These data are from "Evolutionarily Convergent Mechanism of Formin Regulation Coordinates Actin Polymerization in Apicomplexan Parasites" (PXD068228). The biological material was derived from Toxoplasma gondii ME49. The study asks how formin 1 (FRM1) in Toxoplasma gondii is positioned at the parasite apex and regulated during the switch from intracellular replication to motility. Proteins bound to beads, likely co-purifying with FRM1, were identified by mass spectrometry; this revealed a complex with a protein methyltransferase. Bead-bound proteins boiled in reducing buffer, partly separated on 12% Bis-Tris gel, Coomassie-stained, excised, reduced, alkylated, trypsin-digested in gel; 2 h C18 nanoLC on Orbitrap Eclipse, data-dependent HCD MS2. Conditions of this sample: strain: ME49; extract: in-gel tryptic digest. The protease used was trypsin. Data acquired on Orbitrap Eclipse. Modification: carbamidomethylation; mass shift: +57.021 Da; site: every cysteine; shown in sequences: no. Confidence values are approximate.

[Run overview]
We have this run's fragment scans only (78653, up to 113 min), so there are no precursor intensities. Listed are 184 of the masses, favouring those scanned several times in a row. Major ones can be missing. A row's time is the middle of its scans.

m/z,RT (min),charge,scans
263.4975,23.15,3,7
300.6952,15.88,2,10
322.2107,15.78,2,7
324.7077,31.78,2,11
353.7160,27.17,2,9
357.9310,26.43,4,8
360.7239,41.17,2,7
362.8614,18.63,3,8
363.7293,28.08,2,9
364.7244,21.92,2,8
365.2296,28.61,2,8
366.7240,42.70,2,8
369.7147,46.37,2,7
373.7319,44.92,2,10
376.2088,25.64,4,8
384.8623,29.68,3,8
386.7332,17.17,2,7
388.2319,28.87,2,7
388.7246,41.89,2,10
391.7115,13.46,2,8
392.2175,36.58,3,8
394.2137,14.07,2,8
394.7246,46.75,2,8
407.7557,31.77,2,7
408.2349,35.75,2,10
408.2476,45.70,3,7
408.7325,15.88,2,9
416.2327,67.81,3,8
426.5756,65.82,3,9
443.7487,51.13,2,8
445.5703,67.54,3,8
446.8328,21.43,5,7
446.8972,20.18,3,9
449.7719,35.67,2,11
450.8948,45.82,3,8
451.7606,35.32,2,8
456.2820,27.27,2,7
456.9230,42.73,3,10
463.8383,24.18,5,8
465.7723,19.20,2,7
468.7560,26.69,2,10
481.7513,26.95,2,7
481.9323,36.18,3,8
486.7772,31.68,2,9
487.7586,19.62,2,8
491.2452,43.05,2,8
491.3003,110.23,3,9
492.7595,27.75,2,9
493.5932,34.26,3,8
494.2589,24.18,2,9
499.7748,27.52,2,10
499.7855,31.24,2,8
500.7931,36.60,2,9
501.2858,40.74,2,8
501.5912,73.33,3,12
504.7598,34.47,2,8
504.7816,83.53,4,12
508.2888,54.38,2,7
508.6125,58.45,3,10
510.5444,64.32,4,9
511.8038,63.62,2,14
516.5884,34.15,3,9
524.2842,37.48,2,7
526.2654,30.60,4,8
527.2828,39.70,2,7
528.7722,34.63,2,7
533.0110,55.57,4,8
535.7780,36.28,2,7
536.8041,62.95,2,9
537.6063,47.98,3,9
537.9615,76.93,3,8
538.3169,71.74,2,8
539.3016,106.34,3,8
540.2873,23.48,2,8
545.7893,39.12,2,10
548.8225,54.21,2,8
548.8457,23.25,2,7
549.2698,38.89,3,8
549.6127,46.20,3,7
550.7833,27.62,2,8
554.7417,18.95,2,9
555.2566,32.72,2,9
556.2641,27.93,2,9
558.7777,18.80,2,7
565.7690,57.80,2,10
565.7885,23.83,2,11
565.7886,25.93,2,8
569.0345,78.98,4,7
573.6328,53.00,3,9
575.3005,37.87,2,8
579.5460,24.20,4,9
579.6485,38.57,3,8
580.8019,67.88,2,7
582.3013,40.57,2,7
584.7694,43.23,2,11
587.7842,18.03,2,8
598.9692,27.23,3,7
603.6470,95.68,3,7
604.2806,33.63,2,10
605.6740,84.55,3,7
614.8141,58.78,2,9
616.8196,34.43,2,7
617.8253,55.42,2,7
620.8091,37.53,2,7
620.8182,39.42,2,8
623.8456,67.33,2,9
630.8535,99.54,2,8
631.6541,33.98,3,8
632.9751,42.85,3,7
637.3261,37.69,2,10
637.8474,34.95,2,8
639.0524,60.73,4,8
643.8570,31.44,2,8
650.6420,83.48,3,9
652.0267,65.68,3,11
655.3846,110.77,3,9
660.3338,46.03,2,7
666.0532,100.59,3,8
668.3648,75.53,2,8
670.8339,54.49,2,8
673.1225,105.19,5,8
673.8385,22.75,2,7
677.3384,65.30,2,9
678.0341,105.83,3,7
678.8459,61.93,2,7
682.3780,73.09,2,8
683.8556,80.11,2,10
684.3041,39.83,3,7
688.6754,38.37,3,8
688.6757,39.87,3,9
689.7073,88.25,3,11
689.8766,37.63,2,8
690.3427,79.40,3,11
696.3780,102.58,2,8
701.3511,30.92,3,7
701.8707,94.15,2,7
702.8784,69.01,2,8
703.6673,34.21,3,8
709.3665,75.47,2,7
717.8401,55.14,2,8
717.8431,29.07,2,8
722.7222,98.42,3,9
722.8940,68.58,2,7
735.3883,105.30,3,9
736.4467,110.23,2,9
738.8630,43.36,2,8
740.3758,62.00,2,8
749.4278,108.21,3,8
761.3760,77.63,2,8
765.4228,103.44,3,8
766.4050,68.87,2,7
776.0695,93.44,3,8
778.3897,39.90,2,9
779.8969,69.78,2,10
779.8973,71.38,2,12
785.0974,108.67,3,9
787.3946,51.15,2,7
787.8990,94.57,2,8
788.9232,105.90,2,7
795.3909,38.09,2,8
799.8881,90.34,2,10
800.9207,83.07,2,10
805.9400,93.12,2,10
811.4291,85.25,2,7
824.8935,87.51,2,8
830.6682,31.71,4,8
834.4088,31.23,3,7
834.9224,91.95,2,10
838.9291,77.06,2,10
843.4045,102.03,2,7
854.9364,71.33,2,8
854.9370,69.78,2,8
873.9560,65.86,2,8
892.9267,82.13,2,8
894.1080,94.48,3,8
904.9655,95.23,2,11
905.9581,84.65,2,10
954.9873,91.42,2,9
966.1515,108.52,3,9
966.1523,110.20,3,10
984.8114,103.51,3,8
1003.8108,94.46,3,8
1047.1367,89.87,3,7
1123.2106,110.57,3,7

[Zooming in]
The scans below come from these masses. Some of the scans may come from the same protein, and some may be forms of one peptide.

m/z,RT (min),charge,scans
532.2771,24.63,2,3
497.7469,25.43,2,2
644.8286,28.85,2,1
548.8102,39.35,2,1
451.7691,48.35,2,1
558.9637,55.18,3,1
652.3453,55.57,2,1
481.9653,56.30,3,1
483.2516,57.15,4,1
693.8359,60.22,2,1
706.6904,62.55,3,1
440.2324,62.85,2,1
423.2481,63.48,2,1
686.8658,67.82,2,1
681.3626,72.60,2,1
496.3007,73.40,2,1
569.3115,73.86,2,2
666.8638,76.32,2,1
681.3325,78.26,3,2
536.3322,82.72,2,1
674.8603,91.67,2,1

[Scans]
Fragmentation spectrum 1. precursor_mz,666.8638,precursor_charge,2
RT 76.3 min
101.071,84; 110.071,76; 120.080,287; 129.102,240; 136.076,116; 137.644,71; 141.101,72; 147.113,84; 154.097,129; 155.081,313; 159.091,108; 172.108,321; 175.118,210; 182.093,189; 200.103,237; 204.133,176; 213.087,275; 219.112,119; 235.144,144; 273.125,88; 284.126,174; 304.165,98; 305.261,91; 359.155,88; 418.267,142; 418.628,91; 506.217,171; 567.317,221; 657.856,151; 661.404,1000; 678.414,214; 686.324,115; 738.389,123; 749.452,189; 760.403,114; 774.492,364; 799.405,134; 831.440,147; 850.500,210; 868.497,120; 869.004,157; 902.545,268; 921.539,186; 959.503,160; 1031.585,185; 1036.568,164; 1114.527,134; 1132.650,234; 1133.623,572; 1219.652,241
Ions assigned:
147.113,y1 +K
204.133,y2 +G
418.267,y4 +TI
678.414,y6 +FL
749.452,y7 +A
850.500,y8 +T
921.539,y9 +A
1036.568,y10 +D
1133.623,y11 +P
567.317,y11++
200.103,b2 +QA
129.102,y1-H2O
182.093,b2-H2O
101.071,a1
172.108,a2
657.856,parent-H2O++
213.087,int. PD
219.112,int. AF
284.126,int. APD
359.155,int. DATA
120.080,imm. F
Hits:
1) QAPDATAFLTIGK - 99%
Protein: ubiquitinyl hydrolase 1 (TGME49_315860, S8ETM4)

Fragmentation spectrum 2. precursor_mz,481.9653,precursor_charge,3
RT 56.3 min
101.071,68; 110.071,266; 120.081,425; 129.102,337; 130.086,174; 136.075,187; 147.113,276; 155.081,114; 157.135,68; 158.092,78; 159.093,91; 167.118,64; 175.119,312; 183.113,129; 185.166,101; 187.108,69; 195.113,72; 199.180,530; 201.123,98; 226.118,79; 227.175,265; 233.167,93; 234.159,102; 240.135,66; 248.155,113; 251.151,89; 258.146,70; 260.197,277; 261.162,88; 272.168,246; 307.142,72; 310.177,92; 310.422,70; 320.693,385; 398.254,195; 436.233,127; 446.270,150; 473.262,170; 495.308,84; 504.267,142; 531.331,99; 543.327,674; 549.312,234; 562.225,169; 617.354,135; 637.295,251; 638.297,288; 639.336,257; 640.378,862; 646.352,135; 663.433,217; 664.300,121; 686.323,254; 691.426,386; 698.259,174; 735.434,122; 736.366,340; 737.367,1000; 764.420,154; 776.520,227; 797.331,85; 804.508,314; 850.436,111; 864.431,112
Ions assigned:
175.119,y1 +R
446.270,y4 +GLT
543.327,y5 +P
272.168,y5++
640.378,y6 +P
320.693,y6++
398.254,b3 +LRQ
495.308,b4 +P
248.155,b4++
691.426,b6 +PV
804.508,b7 +L
158.092,y1-NH3
663.433,a6
776.520,a7
101.071,imm. Q
Hits:
1) LRQPPVLPPGLTR - 99%
Protein: ubiquitinyl hydrolase 1 (TGME49_315860, S8ETM4)

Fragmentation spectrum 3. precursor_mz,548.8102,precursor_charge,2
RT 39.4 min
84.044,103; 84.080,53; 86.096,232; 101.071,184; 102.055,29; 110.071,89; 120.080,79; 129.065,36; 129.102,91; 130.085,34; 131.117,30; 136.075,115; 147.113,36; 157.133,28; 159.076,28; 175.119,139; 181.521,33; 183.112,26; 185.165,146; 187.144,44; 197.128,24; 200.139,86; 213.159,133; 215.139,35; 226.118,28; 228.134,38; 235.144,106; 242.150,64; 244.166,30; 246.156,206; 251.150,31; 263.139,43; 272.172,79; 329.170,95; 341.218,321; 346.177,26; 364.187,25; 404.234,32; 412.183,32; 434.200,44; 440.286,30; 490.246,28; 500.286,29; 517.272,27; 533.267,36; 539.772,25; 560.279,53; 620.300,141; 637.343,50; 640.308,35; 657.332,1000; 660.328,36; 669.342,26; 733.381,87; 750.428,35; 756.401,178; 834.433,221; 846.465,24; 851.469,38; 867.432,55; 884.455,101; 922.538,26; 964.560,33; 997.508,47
Ions assigned:
175.119,y1 +R
246.156,y2 +A
560.279,y6
657.332,y7 +P
329.170,y7++
756.401,y8 +V
884.455,y9 +Q
213.159,b2 +VL
341.218,b3 +Q
440.286,b4 +V
851.469,b9
640.308,y7-NH3
867.432,y9-NH3
834.433,b9-NH3
185.165,a2
129.065,int. GA
197.128,int. VP
200.139,int. QV-CO
226.118,int. PGA
228.134,int. QV
242.150,int. LQ
412.183,int. PGAAD
84.044,imm. Q-NH3
86.096,imm. L/I
101.071,imm. Q
Hits:
1) VLQVPGAADAR - 99%
Protein: ubiquitinyl hydrolase 1 (TGME49_315860, S8ETM4)
Another precursor seems to contribute: TGNTCM[Oxidation]LTIHVEPR, 3+, precursor 548.93. Ions: b2 159.076, y2 272.172, y4 500.286, y5 637.343, y6 750.428, y8 964.560

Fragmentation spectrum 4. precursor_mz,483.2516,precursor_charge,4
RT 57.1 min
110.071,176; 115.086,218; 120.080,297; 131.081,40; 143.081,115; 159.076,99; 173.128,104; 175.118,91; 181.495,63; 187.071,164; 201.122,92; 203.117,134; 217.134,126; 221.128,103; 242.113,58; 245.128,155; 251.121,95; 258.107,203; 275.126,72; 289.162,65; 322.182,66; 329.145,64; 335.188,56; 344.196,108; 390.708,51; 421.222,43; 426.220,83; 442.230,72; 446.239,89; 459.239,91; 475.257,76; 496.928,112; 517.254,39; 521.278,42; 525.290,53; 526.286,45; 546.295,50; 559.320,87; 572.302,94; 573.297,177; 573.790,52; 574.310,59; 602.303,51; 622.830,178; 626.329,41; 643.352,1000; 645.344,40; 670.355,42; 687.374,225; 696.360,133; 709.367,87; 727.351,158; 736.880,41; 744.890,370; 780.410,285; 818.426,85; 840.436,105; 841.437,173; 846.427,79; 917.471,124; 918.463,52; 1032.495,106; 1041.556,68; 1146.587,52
Ions assigned:
175.118,y1 +R
475.257,y4 +AQT
546.295,y5 +A
643.352,y6 +P
322.182,y6++
780.410,y7 +H
390.708,y7++
917.471,y8 +H
459.239,y8++
1032.495,y9 +D
573.297,y10++ +L
622.830,y11++ +V
696.360,y12++ +F
744.890,y13++ +P
496.928,y13+++
143.081,b2 +AA
258.107,b3 +D
329.145,b4 +A
442.230,b5 +L
626.329,y6-NH3
521.278,b6-H2O
115.086,a2
159.076,int. AD-CO
187.071,int. AD
217.134,int. PF-CO
245.128,int. PF
275.126,int. HH
344.196,int. PFV
709.367,int. PFVLDH
110.071,imm. H
120.080,imm. F
Hits:
1) AADALPFVLDHHPAAQTR - 90%
Protein: ubiquitinyl hydrolase 1 (TGME49_315860, S8ETM4)

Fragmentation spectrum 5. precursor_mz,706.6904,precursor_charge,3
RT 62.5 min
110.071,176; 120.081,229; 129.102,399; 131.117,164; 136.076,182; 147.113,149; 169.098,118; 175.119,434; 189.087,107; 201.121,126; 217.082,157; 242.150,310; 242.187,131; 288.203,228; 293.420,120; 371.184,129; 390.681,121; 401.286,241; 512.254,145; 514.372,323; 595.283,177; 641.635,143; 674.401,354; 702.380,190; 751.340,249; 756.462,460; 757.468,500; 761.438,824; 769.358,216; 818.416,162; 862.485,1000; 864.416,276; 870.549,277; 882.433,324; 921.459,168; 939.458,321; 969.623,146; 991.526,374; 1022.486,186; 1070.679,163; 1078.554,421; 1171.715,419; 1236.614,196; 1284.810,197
Ions assigned:
175.119,y1 +R
288.203,y2 +L
401.286,y3 +L
514.372,y4 +L
674.401,y5 +C
761.438,y6 +S
862.485,y7 +T
991.526,y8 +E
1078.554,y9 +S
1236.614,y11 +GT
242.150,b2 +LQ
595.283,b5 +TDH
769.358,b7 +SS
882.433,b8 +I
939.458,b9 +G
751.340,b7-H2O
864.416,b8-H2O
1022.486,b10-H2O
189.087,int. TS
217.082,int. TD
110.071,imm. H
Hits:
1) LQTDHSSIGTSETSCLLLR - 99%
Protein: ubiquitinyl hydrolase 1 (TGME49_315860, S8ETM4)

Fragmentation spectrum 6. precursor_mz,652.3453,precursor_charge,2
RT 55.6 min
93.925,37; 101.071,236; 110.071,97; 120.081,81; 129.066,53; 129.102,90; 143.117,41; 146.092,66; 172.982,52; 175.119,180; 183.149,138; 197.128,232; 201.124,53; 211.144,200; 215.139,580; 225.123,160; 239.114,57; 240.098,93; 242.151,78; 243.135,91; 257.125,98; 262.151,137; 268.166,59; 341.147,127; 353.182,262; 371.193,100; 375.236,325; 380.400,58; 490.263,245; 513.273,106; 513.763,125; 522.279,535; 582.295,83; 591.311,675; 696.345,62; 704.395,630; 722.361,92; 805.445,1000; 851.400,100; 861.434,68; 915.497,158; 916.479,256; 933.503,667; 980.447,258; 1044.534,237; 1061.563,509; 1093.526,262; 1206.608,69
Ions assigned:
175.119,y1 +R
262.151,y2 +S
375.236,y3 +L
490.263,y4 +D
591.311,y5 +T
704.395,y6 +L
805.445,y7 +T
933.503,y8 +Q
1061.563,y9 +Q
243.135,b2 +EI
371.193,b3 +Q
915.497,y8-H2O
916.479,y8-NH3
1044.534,y9-NH3
522.279,y9-H2O++
225.123,b2-H2O
353.182,b3-H2O
582.295,b5-H2O
215.139,a2
201.124,int. LS
242.151,int. IQ
257.125,int. QQ
101.071,imm. Q
Hits:
1) EIQQTLTDLSR - 99%
Protein: ubiquitinyl hydrolase 1 (TGME49_315860, S8ETM4)

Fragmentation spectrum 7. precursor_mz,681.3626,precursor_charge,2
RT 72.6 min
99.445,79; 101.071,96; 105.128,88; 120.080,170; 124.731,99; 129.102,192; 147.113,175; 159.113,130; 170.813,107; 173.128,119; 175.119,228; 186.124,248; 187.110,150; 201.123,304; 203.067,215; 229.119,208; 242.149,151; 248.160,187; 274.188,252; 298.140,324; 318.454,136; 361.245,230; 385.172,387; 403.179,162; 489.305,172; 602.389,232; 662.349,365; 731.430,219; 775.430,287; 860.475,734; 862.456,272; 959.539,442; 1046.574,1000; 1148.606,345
Ions assigned:
147.113,y1 +K
248.160,y2 +T
361.245,y3 +L
489.305,y4 +Q
602.389,y5 +L
731.430,y6 +E
860.475,y7 +E
959.539,y8 +V
1046.574,y9 +S
203.067,b2 +DS
403.179,b4 +LS
129.102,y1-H2O
298.140,b3-H2O
385.172,b4-H2O
159.113,int. SV-CO
173.128,int. SL-CO
187.110,int. SV
201.123,int. SL
229.119,int. VE
242.149,int. LQ
101.071,imm. Q
Hits:
1) DSLSVEELQLTK - 99%
Protein: ubiquitinyl hydrolase 1 (TGME49_315860, S8ETM4)

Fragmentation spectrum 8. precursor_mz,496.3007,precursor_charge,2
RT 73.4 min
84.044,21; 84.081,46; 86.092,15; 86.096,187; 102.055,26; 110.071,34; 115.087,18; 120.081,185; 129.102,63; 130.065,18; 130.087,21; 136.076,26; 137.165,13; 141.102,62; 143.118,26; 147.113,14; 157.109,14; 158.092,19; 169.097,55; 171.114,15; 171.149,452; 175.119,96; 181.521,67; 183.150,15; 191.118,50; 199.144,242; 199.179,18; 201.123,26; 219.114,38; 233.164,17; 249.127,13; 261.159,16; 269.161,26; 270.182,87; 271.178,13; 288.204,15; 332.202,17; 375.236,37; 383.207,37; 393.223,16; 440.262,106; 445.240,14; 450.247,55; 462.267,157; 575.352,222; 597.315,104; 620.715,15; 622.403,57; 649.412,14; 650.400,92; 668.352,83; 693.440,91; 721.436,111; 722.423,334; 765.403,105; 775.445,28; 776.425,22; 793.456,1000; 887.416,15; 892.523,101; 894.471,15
Ions assigned:
175.119,y1 +R
288.204,y2 +L
375.236,y3 +S
462.267,y4 +S
575.352,y5 +L
722.423,y6 +F
793.456,y7 +A
892.523,y8 +V
199.144,b2 +VV
270.182,b3 +A
157.109,y1-H2O
158.092,y1-NH3
271.178,y2-NH3
445.240,y4-NH3
775.445,y7-H2O
776.425,y7-NH3
171.149,a2
143.118,int. VA-CO
171.114,int. VA
191.118,int. AF-CO
201.123,int. LS
219.114,int. AF
233.164,int. FL-CO
261.159,int. FL
86.096,imm. L/I
120.081,imm. F
Hits:
1) VVAFLSSLR - 99%
Protein: ubiquitinyl hydrolase 1 (TGME49_315860, S8ETM4)

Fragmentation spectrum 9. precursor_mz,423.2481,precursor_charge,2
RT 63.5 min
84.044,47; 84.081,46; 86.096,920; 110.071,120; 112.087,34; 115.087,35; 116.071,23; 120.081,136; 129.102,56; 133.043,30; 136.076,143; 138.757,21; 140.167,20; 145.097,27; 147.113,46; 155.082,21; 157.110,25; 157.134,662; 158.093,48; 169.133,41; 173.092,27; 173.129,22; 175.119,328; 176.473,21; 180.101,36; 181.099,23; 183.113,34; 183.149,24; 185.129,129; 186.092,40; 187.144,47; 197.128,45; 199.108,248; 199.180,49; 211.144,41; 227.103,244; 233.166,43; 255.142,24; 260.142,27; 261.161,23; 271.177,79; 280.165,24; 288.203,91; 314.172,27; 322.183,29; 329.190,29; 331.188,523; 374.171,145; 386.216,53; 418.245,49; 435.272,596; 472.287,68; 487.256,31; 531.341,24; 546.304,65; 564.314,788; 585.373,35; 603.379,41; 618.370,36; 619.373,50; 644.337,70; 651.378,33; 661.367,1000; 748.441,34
Ions assigned:
175.119,y1 +R
288.203,y2 +L
435.272,y3 +F
564.314,y4 +E
661.367,y5 +P
331.188,y5++
185.129,b2 +AL
158.093,y1-NH3
271.177,y2-NH3
418.245,y3-NH3
546.304,y4-H2O
644.337,y5-NH3
322.183,y5-H2O++
157.134,a2
183.149,int. LP-CO
199.108,int. PE-CO
211.144,int. LP
227.103,int. PE
233.166,int. FL-CO
261.161,int. FL
374.171,int. PEF
487.256,int. LPEF
84.044,imm. E-H2O
86.096,imm. L/I
112.087,imm. R-NH3
120.081,imm. F
Hits:
1) ALPEFLR - 99%
Protein: ubiquitinyl hydrolase 1 (TGME49_315860, S8ETM4)

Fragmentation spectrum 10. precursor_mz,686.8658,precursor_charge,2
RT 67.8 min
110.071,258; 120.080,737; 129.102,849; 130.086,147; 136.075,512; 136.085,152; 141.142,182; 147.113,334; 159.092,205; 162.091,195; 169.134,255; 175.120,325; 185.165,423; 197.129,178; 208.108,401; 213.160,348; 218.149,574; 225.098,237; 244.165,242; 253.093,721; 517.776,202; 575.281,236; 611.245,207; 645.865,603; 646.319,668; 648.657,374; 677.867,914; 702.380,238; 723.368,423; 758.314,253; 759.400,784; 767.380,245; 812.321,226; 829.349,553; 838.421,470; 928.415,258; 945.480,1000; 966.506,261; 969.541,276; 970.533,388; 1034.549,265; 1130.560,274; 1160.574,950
Ions assigned:
175.120,y1 +R
575.281,y5
646.319,y6 +A
759.400,y7 +L
945.480,y8 +W
1160.574,y10 +SQ
213.160,b2 +LV
185.165,a2
677.867,parent-H2O++
159.092,imm. W
Hits:
1) LVSQWLAAEEAR - 99%
Protein: ubiquitinyl hydrolase 1 (TGME49_315860, S8ETM4)

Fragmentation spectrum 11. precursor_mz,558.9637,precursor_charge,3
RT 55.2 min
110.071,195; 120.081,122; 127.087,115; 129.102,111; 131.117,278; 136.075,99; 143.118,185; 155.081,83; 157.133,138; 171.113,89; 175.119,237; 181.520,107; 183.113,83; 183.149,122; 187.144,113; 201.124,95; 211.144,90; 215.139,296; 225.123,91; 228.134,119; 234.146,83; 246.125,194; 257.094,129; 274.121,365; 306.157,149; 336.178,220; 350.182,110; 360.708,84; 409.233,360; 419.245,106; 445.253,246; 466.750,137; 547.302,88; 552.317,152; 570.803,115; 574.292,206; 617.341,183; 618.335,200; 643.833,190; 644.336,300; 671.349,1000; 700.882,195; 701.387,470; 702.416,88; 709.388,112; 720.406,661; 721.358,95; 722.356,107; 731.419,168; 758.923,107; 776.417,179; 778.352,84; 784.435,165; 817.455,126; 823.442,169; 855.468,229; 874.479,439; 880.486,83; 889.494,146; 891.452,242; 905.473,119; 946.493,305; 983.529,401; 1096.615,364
Ions assigned:
175.119,y1 +R
445.253,y4 +VGN
574.292,y5 +E
671.349,y6 +P
336.178,y6++
784.435,y7 +L
855.468,y8 +A
983.529,y9 +Q
1096.615,y10 +L
617.341,y11++ +H
701.387,y13++ +PA
274.121,b2 +LC
891.452,b8
246.125,a2
183.149,int. LP-CO
211.144,int. LP
306.157,int. PAH
547.302,int. PAHLQ
618.335,int. PAHLQA
110.071,imm. H
Hits:
1) LCPAHLQALPEVGNR - 99%
Protein: ubiquitinyl hydrolase 1 (TGME49_315860, S8ETM4)

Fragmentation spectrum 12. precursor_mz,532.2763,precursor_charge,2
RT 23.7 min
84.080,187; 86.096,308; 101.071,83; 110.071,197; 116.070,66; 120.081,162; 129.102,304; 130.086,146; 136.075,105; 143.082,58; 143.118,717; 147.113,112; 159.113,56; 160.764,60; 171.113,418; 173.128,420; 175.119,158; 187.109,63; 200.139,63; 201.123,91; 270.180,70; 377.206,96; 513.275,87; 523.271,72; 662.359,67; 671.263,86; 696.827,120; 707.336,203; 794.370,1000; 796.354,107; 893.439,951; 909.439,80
Ions assigned:
147.113,y1 +K
377.206,y3 +TE
707.336,y6 +GCL
794.370,y7 +S
893.439,y8 +V
171.113,b2 +AV
270.180,b3 +V
129.102,y1-H2O
130.086,y1-NH3
143.118,a2
523.271,parent-H2O++
159.113,int. VS-CO
187.109,int. VS
84.080,imm. K-NH3
86.096,imm. L/I
Hits:
1) AVVSGCLTEK - 99%
Protein: ubiquitinyl hydrolase 1 (TGME49_315860, S8ETM4)

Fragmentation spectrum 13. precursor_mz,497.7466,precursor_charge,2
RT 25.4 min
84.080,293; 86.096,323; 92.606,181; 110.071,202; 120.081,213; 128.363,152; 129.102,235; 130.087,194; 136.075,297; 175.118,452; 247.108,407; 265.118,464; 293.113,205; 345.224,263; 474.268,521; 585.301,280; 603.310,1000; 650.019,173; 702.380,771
Ions assigned:
175.118,y1 +R
345.224,y3 +VA
474.268,y4 +E
603.310,y5 +E
702.380,y6 +V
293.113,b2 +EY
585.301,y5-H2O
265.118,a2
136.075,imm. Y
Hits:
1) EYVEEVAR - 99%
Protein: ubiquitinyl hydrolase 1 (TGME49_315860, S8ETM4)

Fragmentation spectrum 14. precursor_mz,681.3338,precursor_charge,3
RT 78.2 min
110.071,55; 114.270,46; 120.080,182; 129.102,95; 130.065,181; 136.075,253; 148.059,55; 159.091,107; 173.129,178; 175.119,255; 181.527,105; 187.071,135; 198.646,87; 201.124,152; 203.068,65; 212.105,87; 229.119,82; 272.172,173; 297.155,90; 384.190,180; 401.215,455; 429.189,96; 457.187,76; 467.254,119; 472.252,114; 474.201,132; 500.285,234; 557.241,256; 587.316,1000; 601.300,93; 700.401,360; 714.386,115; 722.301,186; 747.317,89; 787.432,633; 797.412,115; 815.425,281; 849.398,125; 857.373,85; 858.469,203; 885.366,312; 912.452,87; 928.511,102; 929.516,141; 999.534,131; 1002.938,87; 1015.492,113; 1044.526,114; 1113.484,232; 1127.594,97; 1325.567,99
Ions assigned:
175.119,y1 +R
401.215,y3 +PE
500.285,y4 +V
587.316,y5 +S
700.401,y6 +L
787.432,y7 +S
858.469,y8 +A
1044.526,y10 +DA
203.068,b2 +SD
722.301,b6
885.366,b7 +Y
1113.484,b9 +LD
557.241,b9++
384.190,y3-NH3
1325.567,b12-NH3
857.373,a7
173.129,int. SL-CO
187.071,int. DA
201.124,int. SL
229.119,int. LD
120.080,imm. F
136.075,imm. Y
Hits:
1) SDEKDFYLDAASLSVPER - 90%
Protein: ubiquitinyl hydrolase 1 (TGME49_315860, S8ETM4)

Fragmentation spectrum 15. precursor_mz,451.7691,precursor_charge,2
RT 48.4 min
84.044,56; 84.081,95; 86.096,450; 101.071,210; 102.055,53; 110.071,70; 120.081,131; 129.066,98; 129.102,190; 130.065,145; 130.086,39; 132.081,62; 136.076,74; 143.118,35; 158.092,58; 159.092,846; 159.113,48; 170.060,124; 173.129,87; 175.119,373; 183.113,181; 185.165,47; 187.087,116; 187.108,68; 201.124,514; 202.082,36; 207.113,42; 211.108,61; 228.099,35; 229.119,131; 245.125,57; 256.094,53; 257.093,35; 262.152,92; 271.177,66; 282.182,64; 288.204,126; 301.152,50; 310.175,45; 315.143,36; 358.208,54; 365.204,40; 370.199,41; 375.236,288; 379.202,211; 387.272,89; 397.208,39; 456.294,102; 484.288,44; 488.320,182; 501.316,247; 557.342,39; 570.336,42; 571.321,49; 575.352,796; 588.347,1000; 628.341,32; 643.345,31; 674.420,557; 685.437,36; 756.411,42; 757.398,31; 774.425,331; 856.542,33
Ions assigned:
175.119,y1 +R
262.152,y2 +S
375.236,y3 +L
488.320,y4 +I
575.352,y5 +S
674.420,y6 +V
229.119,b2 +EV
158.092,y1-NH3
245.125,y2-NH3
358.208,y3-NH3
557.342,y5-H2O
211.108,b2-H2O
310.175,b3-H2O
397.208,b4-H2O
102.055,a1
201.124,a2
159.113,int. VS-CO
187.108,int. VS
84.044,imm. E-H2O
86.096,imm. L/I
Hits:
1) EVVSILSR - 99%
Protein: ubiquitinyl hydrolase 1 (TGME49_315860, S8ETM4)

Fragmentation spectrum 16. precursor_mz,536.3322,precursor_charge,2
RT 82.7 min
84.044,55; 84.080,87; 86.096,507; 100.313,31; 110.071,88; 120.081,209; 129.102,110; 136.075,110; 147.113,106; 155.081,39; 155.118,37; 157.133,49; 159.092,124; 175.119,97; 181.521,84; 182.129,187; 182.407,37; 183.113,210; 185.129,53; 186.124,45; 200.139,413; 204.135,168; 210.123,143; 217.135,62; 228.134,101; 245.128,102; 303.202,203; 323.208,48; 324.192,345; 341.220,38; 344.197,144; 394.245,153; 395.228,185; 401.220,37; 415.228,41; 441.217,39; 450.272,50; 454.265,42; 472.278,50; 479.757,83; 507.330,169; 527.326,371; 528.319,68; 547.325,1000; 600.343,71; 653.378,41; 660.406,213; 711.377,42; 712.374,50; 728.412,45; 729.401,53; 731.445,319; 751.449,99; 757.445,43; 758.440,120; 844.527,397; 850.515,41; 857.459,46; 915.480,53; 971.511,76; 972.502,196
Ions assigned:
147.113,y1 +K
204.135,y2 +G
303.202,y3 +V
450.272,y4 +F
547.325,y5 +P
660.406,y6 +I
731.445,y7 +A
844.527,y8 +L
228.134,b2 +QV
341.220,b3 +L
129.102,y1-H2O
186.124,y2-H2O
210.123,b2-H2O
323.208,b3-H2O
324.192,b3-NH3
394.245,b4-H2O
395.228,b4-NH3
507.330,b5-H2O
751.449,b7-H2O
850.515,b8-H2O
200.139,a2
527.326,parent-H2O++
157.133,int. LA-CO
185.129,int. LA
217.135,int. PF-CO
245.128,int. PF
344.197,int. PFV
401.220,int. PFVG
84.044,imm. Q-NH3
84.080,imm. K-NH3
86.096,imm. L/I
120.081,imm. F
Hits:
1) QVLAIPFVGK - 99%
Protein: ubiquitinyl hydrolase 1 (TGME49_315860, S8ETM4)

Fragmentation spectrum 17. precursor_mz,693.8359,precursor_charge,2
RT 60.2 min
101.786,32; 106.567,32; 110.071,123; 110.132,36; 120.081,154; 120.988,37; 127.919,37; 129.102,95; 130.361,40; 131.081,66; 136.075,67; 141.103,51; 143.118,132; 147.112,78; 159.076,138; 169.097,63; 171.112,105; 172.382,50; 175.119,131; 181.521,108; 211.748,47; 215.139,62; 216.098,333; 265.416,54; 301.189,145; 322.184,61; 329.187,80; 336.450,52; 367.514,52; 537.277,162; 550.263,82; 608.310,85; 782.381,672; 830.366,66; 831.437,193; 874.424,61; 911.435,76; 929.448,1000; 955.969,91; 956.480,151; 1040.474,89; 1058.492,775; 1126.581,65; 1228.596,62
Ions assigned:
175.119,y1 +R
322.184,y2 +F
537.277,y4 +SQ
608.310,y5 +A
782.381,y7 +SS
929.448,y8 +F
1058.492,y9 +E
1228.596,y11 +GL
159.076,b2 +SA
216.098,b3 +G
329.187,b4 +L
911.435,y8-H2O
1040.474,y9-H2O
131.081,a2
301.189,a4
143.118,int. GL-CO
171.112,int. GL
120.081,imm. F
Hits:
1) SAGLEFSSASQFR - 99%
Protein: ubiquitinyl hydrolase 1 (TGME49_315860, S8ETM4)

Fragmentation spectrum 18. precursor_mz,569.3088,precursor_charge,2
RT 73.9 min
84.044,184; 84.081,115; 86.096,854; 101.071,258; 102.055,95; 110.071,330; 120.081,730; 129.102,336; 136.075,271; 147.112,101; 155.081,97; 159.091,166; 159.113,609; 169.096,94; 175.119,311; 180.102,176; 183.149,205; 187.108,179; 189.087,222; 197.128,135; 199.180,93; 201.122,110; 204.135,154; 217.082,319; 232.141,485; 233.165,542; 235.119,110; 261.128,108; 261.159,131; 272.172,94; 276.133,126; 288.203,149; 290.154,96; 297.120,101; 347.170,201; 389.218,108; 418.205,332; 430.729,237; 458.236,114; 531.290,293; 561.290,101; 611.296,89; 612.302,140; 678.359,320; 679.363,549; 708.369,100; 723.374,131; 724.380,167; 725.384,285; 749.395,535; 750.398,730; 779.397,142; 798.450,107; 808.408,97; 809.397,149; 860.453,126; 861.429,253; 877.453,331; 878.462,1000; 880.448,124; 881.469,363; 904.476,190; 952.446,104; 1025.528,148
Ions assigned:
175.119,y1 +R
232.141,y2 +G
347.170,y3 +D
418.205,y4 +A
531.290,y5 +L
678.359,y6 +F
749.395,y7 +A
877.453,y8 +Q
261.159,b2 +LF
389.218,b3 +Q
233.165,a2
84.044,imm. Q-NH3
86.096,imm. L/I
101.071,imm. Q
120.081,imm. F
Hits:
1) LFQAFLADGR - 99%
Protein: ubiquitinyl hydrolase 1 (TGME49_315860, S8ETM4)

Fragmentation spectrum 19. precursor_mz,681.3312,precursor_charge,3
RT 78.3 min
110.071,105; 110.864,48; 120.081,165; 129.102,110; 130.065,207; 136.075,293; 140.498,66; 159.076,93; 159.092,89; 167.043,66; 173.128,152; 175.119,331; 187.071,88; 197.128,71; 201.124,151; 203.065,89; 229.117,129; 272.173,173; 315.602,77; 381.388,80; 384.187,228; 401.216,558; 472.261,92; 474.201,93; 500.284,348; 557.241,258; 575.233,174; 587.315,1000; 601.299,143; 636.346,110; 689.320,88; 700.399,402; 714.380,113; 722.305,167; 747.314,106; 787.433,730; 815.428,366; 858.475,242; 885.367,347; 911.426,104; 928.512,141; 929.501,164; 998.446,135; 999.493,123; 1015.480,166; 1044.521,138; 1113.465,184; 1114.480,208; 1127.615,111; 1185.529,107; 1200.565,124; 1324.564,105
The same precursor as scan 14 and at about the same time. The peaks in common include scan 14's y1, y3, y4, y5, y6, y7, y8 and y10.
Ions assigned:
175.119,y1 +R
401.216,y3 +PE
500.284,y4 +V
587.315,y5 +S
700.399,y6 +L
787.433,y7 +S
858.475,y8 +A
929.501,y9 +A
1044.521,y10 +D
203.065,b2 +SD
575.233,b5 +EKD
722.305,b6 +F
885.367,b7 +Y
998.446,b8 +L
1113.465,b9 +D
557.241,b9++
384.187,y3-NH3
1324.564,b12-H2O
159.076,int. AS
173.128,int. SL-CO
187.071,int. DA
197.128,int. VP
201.124,int. SL
229.117,int. LD
120.081,imm. F
136.075,imm. Y
Hits:
1) SDEKDFYLDAASLSVPER - 99%
Protein: ubiquitinyl hydrolase 1 (TGME49_315860, S8ETM4)

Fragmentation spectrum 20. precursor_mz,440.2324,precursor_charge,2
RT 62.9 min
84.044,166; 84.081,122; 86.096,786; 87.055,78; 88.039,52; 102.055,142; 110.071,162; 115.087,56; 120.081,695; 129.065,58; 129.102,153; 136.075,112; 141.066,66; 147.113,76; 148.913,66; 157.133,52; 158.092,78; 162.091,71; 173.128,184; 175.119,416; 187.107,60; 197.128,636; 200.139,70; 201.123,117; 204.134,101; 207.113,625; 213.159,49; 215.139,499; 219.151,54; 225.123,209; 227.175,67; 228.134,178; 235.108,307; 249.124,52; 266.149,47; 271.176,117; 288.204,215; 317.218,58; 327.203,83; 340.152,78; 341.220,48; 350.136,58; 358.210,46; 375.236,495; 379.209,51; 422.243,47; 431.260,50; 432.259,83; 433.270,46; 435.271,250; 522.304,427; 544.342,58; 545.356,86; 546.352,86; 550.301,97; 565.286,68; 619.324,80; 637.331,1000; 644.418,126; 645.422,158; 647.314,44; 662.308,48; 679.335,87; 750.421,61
Ions assigned:
175.119,y1 +R
288.204,y2 +L
375.236,y3 +S
522.304,y4 +F
637.331,y5 +D
750.421,y6 +L
158.092,y1-NH3
271.176,y2-NH3
358.210,y3-NH3
619.324,y5-H2O
225.123,b2-H2O
340.152,b3-H2O
102.055,a1
215.139,a2
173.128,int. SL-CO
201.123,int. SL
207.113,int. FS-CO
235.108,int. FS
350.136,int. DFS
84.044,imm. E-H2O
86.096,imm. L/I
88.039,imm. D
120.081,imm. F
Hits:
1) ELDFSLR - 99%
Protein: ubiquitinyl hydrolase 1 (TGME49_315860, S8ETM4)

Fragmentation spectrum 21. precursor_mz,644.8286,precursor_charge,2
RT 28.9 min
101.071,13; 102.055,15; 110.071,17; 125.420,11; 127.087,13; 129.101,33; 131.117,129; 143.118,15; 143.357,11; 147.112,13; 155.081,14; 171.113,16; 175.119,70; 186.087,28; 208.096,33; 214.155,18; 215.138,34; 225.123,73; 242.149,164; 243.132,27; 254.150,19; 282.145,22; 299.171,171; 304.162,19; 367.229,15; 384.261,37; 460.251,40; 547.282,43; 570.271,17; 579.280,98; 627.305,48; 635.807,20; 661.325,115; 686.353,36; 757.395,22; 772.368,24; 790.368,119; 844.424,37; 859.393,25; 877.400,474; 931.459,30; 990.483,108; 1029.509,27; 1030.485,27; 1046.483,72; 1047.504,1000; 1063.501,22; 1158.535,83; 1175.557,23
Ions assigned:
175.119,y1 +R
304.162,y2 +E
460.251,y4 +GV
547.282,y5 +S
661.325,y6 +N
790.368,y7 +E
877.400,y8 +S
990.483,y9 +L
1047.504,y10 +G
1175.557,y11 +Q
242.149,b2 +LQ
299.171,b3 +G
859.393,y8-H2O
1030.485,y10-NH3
1158.535,y11-NH3
579.280,y11-H2O++
225.123,b2-NH3
282.145,b3-NH3
214.155,a2
143.118,int. GL-CO
171.113,int. GL
186.087,int. QG
101.071,imm. Q
102.055,imm. E
Hits:
1) LQGLSENSGVER - 99%
Protein: ubiquitinyl hydrolase 1 (TGME49_315860, S8ETM4)

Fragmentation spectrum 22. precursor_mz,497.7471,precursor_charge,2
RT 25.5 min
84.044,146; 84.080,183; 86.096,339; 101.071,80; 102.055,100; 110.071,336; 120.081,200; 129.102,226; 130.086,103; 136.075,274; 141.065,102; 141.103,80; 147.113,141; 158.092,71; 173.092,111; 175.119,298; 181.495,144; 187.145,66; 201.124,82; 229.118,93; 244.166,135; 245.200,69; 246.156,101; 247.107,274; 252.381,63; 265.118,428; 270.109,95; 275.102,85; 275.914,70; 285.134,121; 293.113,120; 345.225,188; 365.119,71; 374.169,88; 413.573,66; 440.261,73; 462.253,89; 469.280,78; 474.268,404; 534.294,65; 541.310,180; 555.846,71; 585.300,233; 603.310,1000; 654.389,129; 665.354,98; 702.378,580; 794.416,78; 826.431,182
Same precursor as scan 13 and at about the same time. The peaks in common include scan 13's b2, y1, y3, y4, y5 and y6.
Ions assigned:
175.119,y1 +R
246.156,y2 +A
345.225,y3 +V
474.268,y4 +E
603.310,y5 +E
702.378,y6 +V
293.113,b2 +EY
158.092,y1-NH3
585.300,y5-H2O
275.102,b2-H2O
374.169,b3-H2O
102.055,a1
265.118,a2
201.124,int. VE-CO
229.118,int. VE
84.044,imm. E-H2O
136.075,imm. Y
Hits:
1) EYVEEVAR - 99%
Protein: ubiquitinyl hydrolase 1 (TGME49_315860, S8ETM4)

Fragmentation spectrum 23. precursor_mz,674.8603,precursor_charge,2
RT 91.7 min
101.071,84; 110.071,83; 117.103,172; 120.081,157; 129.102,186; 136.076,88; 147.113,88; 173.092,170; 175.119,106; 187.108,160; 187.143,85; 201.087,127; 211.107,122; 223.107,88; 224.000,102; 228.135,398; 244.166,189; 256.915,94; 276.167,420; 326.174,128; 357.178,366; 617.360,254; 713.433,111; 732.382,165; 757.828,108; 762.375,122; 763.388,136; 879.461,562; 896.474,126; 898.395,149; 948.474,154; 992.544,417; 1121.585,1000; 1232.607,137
Ions assigned:
175.119,y1 +R
276.167,y2 +T
617.360,y5 +LLD
732.382,y6 +D
879.461,y7 +F
992.544,y8 +I
1121.585,y9 +E
228.135,b2 +VQ
357.178,b3 +E
1232.607,y10-NH3
211.107,b2-NH3
101.071,imm. Q
120.081,imm. F
Hits:
1) VQEIFDLLDTR - 99%
Protein: ubiquitinyl hydrolase 1 (TGME49_315860, S8ETM4)

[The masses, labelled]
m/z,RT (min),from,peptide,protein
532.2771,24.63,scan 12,AVVSGCLTEK,ubiquitinyl hydrolase 1 (S8ETM4)
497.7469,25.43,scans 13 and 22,EYVEEVAR,ubiquitinyl hydrolase 1 (S8ETM4)
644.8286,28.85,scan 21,LQGLSENSGVER,ubiquitinyl hydrolase 1 (S8ETM4)
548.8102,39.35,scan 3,VLQVPGAADAR,ubiquitinyl hydrolase 1 (S8ETM4)
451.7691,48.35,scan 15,EVVSILSR,ubiquitinyl hydrolase 1 (S8ETM4)
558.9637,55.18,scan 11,LCPAHLQALPEVGNR,ubiquitinyl hydrolase 1 (S8ETM4)
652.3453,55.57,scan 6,EIQQTLTDLSR,ubiquitinyl hydrolase 1 (S8ETM4)
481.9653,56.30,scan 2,LRQPPVLPPGLTR,ubiquitinyl hydrolase 1 (S8ETM4)
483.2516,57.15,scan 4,AADALPFVLDHHPAAQTR,ubiquitinyl hydrolase 1 (S8ETM4)
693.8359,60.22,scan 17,SAGLEFSSASQFR,ubiquitinyl hydrolase 1 (S8ETM4)
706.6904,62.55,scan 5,LQTDHSSIGTSETSCLLLR,ubiquitinyl hydrolase 1 (S8ETM4)
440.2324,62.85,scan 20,ELDFSLR,ubiquitinyl hydrolase 1 (S8ETM4)
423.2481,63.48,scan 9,ALPEFLR,ubiquitinyl hydrolase 1 (S8ETM4)
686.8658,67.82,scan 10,LVSQWLAAEEAR,ubiquitinyl hydrolase 1 (S8ETM4)
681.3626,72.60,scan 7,DSLSVEELQLTK,ubiquitinyl hydrolase 1 (S8ETM4)
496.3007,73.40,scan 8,VVAFLSSLR,ubiquitinyl hydrolase 1 (S8ETM4)
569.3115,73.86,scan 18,LFQAFLADGR,ubiquitinyl hydrolase 1 (S8ETM4)
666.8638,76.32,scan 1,QAPDATAFLTIGK,ubiquitinyl hydrolase 1 (S8ETM4)
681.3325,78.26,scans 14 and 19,SDEKDFYLDAASLSVPER,ubiquitinyl hydrolase 1 (S8ETM4)
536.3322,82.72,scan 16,QVLAIPFVGK,ubiquitinyl hydrolase 1 (S8ETM4)
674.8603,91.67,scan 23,VQEIFDLLDTR,ubiquitinyl hydrolase 1 (S8ETM4)

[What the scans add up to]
- Scans 1, 2, 3, 4, 5, 6, 7, 8, 9, 10, 11, 12, 13, 14, 15, 16, 17, 18, 19, 20, 21, 22 and 23: 21 peptides of ubiquitinyl hydrolase 1 (TGME49_315860, S8ETM4). These scans cover residues 2956-2968, 3007-3021, 3251-3261, 3265-3277, 3332-3342, 3394-3405, 3443-3460, 3509-3517, 3520-3529, 3601-3610, 3618-3629, 4015-4022, 4053-4070, 4082-4088, 4430-4439, 4806-4817, 4928-4940, 5129-5147, 5199-5206, 5409-5419 and 5428-5434 of its 6368 residues.